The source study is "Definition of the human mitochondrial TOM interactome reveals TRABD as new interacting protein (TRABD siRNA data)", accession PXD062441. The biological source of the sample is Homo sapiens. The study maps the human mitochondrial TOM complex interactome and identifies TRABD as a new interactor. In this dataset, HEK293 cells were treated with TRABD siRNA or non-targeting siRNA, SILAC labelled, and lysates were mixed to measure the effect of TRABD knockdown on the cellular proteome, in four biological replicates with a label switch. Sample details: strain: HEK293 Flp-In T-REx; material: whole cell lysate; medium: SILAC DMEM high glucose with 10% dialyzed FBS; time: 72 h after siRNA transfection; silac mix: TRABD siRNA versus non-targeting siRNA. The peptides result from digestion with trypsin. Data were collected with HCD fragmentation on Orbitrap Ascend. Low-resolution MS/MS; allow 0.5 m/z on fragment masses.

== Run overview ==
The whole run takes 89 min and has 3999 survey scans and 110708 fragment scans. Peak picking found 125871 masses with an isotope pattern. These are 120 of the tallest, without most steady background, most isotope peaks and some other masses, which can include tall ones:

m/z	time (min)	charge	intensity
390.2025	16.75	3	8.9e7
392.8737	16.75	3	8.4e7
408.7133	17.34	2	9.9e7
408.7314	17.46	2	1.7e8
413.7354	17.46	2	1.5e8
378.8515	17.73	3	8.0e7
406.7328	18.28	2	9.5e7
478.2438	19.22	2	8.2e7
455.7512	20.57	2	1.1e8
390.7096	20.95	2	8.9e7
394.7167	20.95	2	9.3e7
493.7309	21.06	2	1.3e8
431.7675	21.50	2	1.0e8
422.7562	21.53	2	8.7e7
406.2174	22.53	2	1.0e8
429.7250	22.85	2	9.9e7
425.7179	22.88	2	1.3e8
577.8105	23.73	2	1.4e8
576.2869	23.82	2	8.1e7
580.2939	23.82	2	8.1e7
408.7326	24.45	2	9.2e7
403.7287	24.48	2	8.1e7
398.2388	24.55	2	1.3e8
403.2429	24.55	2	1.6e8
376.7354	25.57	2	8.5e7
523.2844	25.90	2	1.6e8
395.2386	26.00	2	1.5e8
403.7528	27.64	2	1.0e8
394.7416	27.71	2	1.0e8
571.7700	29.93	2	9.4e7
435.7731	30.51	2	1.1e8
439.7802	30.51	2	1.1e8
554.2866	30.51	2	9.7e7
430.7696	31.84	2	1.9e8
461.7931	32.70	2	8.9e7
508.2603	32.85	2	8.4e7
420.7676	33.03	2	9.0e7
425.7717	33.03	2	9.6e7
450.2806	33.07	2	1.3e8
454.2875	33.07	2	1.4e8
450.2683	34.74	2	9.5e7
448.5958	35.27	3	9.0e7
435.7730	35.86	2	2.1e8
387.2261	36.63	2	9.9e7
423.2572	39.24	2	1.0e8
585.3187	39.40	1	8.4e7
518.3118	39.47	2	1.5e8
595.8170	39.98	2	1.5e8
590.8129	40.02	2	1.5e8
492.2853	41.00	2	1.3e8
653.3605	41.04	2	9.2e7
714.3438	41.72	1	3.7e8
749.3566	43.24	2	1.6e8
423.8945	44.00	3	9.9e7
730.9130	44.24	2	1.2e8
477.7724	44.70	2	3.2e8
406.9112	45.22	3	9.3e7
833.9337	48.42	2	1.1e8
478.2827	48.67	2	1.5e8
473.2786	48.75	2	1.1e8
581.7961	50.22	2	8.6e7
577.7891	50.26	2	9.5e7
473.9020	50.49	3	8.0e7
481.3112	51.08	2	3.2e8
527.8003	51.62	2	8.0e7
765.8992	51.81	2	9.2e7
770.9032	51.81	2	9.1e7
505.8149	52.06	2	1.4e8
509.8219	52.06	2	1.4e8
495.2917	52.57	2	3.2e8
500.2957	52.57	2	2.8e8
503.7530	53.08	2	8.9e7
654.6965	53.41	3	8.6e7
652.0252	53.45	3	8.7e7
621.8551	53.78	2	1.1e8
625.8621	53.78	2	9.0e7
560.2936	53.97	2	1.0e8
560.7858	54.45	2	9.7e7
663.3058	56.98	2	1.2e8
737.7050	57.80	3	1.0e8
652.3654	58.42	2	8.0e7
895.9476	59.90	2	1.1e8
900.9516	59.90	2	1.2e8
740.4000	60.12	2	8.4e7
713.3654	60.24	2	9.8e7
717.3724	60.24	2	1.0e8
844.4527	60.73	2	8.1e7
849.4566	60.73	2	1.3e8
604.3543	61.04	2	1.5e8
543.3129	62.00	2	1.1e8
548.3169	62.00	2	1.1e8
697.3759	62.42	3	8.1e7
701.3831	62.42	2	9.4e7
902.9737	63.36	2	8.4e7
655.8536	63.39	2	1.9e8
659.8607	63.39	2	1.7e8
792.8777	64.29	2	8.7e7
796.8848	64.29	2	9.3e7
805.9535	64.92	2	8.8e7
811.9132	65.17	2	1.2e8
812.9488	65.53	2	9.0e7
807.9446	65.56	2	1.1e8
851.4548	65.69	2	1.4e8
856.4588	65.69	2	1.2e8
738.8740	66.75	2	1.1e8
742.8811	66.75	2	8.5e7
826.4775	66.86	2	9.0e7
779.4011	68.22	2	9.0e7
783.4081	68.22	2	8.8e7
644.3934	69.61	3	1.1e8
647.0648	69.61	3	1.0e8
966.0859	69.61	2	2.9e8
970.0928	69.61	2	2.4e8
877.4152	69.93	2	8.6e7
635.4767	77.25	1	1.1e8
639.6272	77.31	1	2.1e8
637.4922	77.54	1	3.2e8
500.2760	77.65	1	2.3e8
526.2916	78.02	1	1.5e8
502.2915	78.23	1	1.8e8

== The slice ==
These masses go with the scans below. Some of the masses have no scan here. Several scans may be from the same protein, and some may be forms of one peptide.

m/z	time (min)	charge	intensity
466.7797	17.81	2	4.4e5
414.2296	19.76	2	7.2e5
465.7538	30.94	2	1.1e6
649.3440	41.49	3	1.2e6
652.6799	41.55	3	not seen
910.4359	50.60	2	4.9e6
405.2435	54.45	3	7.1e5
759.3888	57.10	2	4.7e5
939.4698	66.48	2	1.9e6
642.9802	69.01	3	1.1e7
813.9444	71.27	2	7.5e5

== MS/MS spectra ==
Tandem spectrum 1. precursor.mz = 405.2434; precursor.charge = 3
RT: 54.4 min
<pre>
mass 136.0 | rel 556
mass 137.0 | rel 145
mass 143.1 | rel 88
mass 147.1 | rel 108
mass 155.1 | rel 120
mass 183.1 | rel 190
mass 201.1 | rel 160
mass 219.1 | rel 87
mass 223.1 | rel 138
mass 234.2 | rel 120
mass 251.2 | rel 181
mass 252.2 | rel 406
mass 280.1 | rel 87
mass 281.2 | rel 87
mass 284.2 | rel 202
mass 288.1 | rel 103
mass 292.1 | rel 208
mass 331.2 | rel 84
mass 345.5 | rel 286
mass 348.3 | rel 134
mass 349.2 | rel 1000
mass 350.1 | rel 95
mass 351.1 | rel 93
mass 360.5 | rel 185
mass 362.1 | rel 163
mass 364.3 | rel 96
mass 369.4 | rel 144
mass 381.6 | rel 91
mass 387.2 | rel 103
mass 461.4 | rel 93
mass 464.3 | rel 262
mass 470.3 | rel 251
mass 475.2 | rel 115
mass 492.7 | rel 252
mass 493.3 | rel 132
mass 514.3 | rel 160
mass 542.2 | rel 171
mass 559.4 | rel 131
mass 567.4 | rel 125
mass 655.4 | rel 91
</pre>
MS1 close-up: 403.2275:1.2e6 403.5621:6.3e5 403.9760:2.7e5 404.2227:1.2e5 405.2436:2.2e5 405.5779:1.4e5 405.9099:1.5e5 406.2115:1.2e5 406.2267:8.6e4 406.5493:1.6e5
Rank 1: YQIHIPLPPK[Label:13C(6)15N(2)] (firm)
Peaks accounted for: 155.1 y1, 252.2 y2, 349.2 y3, 559.4 y5, 280.1 y5(2+), 292.1 b2, 542.2 b4, 331.2 y3-18, 387.2 b3-18, 514.3 a4, 655.4 b5 or y6-17, 136.0 immonium Y, 350.1 y3 13C

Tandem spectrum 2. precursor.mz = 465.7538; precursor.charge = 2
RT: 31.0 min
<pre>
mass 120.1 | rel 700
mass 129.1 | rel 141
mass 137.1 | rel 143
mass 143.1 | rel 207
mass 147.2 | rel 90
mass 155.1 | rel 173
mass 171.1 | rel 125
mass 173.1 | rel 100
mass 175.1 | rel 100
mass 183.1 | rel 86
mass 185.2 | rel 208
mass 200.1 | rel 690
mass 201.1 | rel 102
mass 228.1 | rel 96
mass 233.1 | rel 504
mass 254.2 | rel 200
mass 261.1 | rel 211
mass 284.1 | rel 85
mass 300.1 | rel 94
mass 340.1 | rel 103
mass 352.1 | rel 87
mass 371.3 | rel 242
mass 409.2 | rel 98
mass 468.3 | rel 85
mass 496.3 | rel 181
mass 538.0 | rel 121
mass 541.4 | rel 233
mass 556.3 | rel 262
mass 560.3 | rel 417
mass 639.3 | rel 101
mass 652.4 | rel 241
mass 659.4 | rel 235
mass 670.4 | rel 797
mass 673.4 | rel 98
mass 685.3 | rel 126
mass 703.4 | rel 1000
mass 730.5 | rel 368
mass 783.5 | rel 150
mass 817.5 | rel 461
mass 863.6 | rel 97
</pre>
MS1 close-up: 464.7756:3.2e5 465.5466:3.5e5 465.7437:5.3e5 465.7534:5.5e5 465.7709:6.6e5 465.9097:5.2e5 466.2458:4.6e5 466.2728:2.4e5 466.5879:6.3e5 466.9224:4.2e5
Rank 1: FIEGISEK[Label:13C(6)15N(2)] (firm)
Peaks accounted for: 155.1 y1, 284.1 y2, 371.3 y3, 541.4 y5, 670.4 y6, 783.5 y7, 261.1 b2, 560.3 b5, 137.1 y1-18, 233.1 a2

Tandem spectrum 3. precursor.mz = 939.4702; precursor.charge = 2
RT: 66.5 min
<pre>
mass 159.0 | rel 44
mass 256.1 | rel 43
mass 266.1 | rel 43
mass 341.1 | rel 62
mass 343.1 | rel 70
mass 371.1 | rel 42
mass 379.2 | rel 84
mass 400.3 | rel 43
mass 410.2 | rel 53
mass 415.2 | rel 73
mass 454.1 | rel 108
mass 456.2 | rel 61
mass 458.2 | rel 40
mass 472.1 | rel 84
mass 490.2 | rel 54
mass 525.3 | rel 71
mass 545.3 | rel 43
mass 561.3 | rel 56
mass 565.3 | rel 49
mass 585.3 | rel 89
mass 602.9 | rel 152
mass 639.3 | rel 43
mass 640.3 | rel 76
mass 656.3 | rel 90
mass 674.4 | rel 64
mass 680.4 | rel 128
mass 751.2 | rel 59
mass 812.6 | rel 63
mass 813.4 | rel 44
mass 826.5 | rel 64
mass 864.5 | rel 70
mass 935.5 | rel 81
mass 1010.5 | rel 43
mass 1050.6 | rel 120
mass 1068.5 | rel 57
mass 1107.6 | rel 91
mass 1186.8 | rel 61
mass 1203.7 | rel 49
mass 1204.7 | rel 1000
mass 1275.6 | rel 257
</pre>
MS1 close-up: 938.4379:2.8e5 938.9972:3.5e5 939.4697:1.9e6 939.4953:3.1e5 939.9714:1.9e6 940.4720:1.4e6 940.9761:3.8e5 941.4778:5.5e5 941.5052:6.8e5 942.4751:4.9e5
Rank 1: ESDTGLAPPALWDLAADK[Label:13C(6)15N(2)] (firm)
Peaks accounted for: 341.1 y3, 525.3 y5, 640.3 y6, 826.5 y7, 1010.5 y9, 1107.6 y10, 1204.7 y11, 602.9 y11(2+), 1275.6 y12, 490.2 b5, 674.4 b7, 545.3 y10-18(2+), 415.2 b4-18, 472.1 b5-18, 585.3 b6-18, 656.3 b7-18, 159.0 immonium W

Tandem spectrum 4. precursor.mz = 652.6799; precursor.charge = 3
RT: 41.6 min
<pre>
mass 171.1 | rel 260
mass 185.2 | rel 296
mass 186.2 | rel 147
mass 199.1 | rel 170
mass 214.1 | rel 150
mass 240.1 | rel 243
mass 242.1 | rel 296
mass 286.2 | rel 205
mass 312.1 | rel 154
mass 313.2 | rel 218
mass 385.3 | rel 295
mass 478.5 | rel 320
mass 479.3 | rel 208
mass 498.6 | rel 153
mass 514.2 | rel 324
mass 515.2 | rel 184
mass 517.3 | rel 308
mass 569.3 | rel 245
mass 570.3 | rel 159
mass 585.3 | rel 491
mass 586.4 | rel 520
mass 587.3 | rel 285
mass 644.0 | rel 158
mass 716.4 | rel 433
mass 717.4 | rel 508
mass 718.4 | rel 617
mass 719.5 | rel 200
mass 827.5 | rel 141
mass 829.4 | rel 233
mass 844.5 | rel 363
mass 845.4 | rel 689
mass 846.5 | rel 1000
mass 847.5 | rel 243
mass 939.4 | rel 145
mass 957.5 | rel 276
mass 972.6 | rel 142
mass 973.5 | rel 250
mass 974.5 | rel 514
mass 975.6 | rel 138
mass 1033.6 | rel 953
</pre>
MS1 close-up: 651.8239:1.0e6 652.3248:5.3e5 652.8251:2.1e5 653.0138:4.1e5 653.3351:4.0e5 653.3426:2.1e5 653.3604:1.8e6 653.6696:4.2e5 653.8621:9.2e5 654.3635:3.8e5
Rank 1: VVNVANVGAVPSGQDNIHR[Label:13C(6)15N(4)] (tentative)
Peaks accounted for: 185.2 y1, 1033.6 y9, 517.3 y9(2+), 199.1 b2, 313.2 b3, 171.1 a2

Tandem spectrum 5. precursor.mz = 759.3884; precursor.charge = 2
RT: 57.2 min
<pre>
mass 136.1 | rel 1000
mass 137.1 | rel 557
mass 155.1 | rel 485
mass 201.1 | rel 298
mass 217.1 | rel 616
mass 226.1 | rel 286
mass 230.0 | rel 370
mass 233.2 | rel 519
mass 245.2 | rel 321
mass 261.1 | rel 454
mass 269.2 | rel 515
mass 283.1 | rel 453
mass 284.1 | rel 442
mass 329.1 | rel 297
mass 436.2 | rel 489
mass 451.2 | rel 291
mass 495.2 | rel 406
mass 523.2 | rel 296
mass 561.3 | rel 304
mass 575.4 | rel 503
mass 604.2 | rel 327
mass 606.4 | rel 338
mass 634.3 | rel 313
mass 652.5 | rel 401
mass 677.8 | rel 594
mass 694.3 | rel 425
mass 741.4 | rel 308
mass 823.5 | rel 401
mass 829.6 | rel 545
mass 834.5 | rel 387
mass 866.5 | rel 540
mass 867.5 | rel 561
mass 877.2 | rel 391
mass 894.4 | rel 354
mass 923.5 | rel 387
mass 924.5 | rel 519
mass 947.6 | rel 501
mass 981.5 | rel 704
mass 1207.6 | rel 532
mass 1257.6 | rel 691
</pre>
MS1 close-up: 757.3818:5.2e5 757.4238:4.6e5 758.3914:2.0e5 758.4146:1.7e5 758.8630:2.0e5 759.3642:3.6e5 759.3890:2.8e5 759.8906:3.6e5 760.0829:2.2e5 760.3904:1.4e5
Rank 1: YPFESAEAQLLNK[Label:13C(6)15N(2)] (firm)
Peaks accounted for: 155.1 y1, 269.2 y2, 495.2 y4, 694.3 y6, 823.5 y7, 894.4 y8, 981.5 y9, 1257.6 y11, 677.8 y12(2+), 261.1 b2, 233.2 a2

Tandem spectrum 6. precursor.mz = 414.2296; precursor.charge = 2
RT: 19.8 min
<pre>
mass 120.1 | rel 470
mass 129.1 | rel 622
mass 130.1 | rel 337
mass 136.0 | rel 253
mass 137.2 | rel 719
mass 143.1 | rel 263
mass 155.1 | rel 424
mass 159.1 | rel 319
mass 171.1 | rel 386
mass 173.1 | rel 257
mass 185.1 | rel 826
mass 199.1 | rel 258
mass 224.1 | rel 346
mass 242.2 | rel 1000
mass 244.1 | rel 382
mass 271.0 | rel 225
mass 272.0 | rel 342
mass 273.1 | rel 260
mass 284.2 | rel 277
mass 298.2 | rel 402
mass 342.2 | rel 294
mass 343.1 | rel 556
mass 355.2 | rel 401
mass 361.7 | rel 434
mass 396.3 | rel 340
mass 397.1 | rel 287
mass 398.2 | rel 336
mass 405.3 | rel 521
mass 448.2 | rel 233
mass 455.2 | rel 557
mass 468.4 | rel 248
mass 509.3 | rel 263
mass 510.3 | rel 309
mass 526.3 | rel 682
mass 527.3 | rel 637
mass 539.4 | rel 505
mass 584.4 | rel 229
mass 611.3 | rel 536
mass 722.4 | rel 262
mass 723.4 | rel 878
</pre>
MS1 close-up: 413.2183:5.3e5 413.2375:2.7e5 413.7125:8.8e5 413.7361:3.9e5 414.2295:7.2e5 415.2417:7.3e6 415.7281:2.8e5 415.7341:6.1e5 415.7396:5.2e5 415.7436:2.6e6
Rank 1: QC[Carbamidomethyl]ALISK[Label:13C(6)15N(2)] (firm)
Peaks accounted for: 155.1 y1, 242.2 y2, 355.2 y3, 468.4 y4, 539.4 y5, 137.2 y1-18, 271.0 b2-18, 272.0 b2-17, 342.2 b3-18, 343.1 b3-17, 405.3 parent-18(2+)

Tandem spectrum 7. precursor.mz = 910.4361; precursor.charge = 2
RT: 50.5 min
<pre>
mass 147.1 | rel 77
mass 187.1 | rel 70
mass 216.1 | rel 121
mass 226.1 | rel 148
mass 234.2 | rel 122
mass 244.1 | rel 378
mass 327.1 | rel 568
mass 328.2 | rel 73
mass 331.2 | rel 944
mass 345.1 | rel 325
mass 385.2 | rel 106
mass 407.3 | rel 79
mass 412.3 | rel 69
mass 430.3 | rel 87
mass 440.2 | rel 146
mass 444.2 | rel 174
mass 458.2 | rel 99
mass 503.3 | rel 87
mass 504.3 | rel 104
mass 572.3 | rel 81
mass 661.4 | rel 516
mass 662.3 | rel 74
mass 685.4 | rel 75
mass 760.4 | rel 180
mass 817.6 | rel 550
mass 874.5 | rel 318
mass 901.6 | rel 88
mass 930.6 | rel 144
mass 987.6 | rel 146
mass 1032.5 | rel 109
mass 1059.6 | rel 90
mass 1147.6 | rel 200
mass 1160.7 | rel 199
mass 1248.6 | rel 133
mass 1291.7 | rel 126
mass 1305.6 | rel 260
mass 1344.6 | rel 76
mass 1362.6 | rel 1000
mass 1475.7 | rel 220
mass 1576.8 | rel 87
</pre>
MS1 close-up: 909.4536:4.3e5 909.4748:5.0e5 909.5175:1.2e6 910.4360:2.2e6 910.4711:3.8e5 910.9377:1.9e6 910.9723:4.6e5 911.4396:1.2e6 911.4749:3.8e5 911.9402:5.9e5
Rank 1: NETLGGTC[Carbamidomethyl]LNVGC[Carbamidomethyl]IPSK (firm)
Peaks accounted for: 147.1 y1, 234.2 y2, 331.2 y3, 444.2 y4, 661.4 y6, 760.4 y7, 874.5 y8, 987.6 y9, 1147.6 y10, 1248.6 y11, 1305.6 y12, 1362.6 y13, 1475.7 y14, 1576.8 y15, 244.1 b2, 345.1 b3, 458.2 b4, 572.3 b6, 1344.6 y13-18, 226.1 b2-18, 327.1 b3-18, 440.2 b4-18, 216.1 a2, 430.3 a4, 1032.5 a10, 901.6 parent-18(2+), 662.3 y6 13C

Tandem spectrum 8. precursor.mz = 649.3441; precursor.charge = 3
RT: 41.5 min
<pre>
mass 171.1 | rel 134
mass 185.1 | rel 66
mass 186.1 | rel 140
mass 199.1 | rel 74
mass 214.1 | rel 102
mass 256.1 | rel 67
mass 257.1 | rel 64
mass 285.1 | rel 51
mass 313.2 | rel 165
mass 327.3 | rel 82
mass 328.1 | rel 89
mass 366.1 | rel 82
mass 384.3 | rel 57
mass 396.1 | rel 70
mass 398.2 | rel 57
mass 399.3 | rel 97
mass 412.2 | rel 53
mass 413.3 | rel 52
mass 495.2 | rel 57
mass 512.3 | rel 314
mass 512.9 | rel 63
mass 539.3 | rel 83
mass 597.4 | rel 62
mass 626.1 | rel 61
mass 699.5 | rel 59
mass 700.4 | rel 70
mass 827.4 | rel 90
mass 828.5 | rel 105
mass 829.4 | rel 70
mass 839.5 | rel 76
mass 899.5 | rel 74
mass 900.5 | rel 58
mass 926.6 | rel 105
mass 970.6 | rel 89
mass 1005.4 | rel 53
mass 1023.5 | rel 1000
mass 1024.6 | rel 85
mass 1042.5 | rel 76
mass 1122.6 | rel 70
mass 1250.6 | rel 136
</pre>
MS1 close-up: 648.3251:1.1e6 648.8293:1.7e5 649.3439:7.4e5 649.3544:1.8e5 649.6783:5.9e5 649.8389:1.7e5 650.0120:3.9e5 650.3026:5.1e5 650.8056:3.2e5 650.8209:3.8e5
Rank 1: VVNVANVGAVPSGQDNIHR (firm)
Peaks accounted for: 539.3 y4, 328.1 y5(2+), 839.5 y7, 926.6 y8, 1023.5 y9, 512.3 y9(2+), 1122.6 y10, 1250.6 y12, 626.1 y12(2+), 199.1 b2, 313.2 b3, 412.2 b4, 597.4 b6, 1005.4 y9-18, 171.1 a2, 285.1 a3, 384.3 a4, 1024.6 y9 13C

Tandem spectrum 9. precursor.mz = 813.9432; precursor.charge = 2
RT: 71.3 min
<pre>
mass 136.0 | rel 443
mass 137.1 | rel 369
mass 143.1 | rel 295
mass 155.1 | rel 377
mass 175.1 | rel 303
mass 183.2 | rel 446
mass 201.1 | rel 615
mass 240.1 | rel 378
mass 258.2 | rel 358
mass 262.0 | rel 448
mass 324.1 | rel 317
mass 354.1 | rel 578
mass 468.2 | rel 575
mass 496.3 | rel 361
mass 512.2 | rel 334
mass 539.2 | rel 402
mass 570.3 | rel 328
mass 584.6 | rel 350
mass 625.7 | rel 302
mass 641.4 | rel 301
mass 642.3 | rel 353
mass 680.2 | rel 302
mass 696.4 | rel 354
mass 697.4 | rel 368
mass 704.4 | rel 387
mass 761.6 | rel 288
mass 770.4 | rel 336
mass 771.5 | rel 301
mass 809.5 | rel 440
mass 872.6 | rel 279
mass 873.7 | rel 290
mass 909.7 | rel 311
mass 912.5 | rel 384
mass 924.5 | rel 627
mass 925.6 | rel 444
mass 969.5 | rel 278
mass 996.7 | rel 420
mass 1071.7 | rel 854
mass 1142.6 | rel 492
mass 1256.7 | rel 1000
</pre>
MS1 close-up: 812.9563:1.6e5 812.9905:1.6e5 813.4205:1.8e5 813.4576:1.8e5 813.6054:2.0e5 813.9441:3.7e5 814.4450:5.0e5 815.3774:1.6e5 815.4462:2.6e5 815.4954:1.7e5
Rank 1: LSGLNAFDIAEELVK[Label:13C(6)15N(2)] (firm)
Peaks accounted for: 155.1 y1, 496.3 y4, 696.4 y6, 809.5 y7, 924.5 y8, 1071.7 y9, 1142.6 y10, 1256.7 y11, 201.1 b2, 258.2 b3, 925.6 y8 13C

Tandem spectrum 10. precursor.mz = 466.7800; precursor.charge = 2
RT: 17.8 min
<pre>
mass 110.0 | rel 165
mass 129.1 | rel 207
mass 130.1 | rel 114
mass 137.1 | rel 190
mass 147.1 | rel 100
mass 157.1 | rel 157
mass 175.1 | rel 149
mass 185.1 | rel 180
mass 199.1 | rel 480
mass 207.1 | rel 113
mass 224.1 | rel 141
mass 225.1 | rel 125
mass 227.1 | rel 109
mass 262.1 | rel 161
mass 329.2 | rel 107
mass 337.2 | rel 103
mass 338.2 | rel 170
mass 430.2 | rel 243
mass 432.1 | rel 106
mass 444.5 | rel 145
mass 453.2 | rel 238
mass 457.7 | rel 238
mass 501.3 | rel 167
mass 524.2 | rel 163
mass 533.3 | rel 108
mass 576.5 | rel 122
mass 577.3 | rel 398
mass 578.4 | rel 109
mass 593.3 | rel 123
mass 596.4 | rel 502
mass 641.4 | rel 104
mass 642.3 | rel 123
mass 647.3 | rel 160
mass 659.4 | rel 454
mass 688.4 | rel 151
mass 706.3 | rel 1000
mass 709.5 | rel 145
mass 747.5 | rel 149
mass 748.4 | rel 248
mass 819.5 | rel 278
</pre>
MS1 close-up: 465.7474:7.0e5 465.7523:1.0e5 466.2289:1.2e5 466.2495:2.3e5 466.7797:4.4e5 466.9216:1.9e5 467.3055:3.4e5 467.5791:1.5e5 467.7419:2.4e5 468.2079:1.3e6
Rank 1: GR[Label:13C(6)15N(4)]IPVNTR[Label:13C(6)15N(4)] (firm)
Peaks accounted for: 185.1 y1, 596.4 y5, 709.5 y6, 224.1 b2, 337.2 b3, 533.3 b5, 647.3 b6, 748.4 b7, 207.1 b2-17, 457.7 parent-18(2+)

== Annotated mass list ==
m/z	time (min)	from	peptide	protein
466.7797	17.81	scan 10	GR[Label:13C(6)15N(4)]IPVNTR[Label:13C(6)15N(4)]	DLD
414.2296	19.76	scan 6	QC[Carbamidomethyl]ALISK[Label:13C(6)15N(2)]	RRM1 (or a close relative)
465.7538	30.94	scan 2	FIEGISEK[Label:13C(6)15N(2)]	NAT10
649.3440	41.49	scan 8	VVNVANVGAVPSGQDNIHR	AP3B1
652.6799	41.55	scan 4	VVNVANVGAVPSGQDNIHR[Label:13C(6)15N(4)] (only a guess)	AP3B1, if the peptide is right
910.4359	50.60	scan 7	NETLGGTC[Carbamidomethyl]LNVGC[Carbamidomethyl]IPSK	DLD
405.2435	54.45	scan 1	YQIHIPLPPK[Label:13C(6)15N(2)]	PSMC2
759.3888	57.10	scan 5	YPFESAEAQLLNK[Label:13C(6)15N(2)]	RRM1
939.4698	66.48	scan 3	ESDTGLAPPALWDLAADK[Label:13C(6)15N(2)]	PSMC2
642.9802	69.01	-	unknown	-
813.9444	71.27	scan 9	LSGLNAFDIAEELVK[Label:13C(6)15N(2)]	MBD3

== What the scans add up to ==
- Scans 1 and 3: 2 peptides of 26S proteasome regulatory subunit 7 (PSMC2, P35998). These scans cover residues 67-84 and 147-156 of its 433 residues.
- Scans 5 and 6: 2 peptides of Ribonucleoside-diphosphate reductase large subunit (RRM1, P23921). These scans cover residues 237-243 and 517-529 of its 792 residues. 1 of the peptides could also come from a close relative.
- Scans 7 and 10: 2 peptides of Dihydrolipoyl dehydrogenase, mitochondrial (DLD, P09622). These scans cover residues 73-89 and 335-342 of its 509 residues.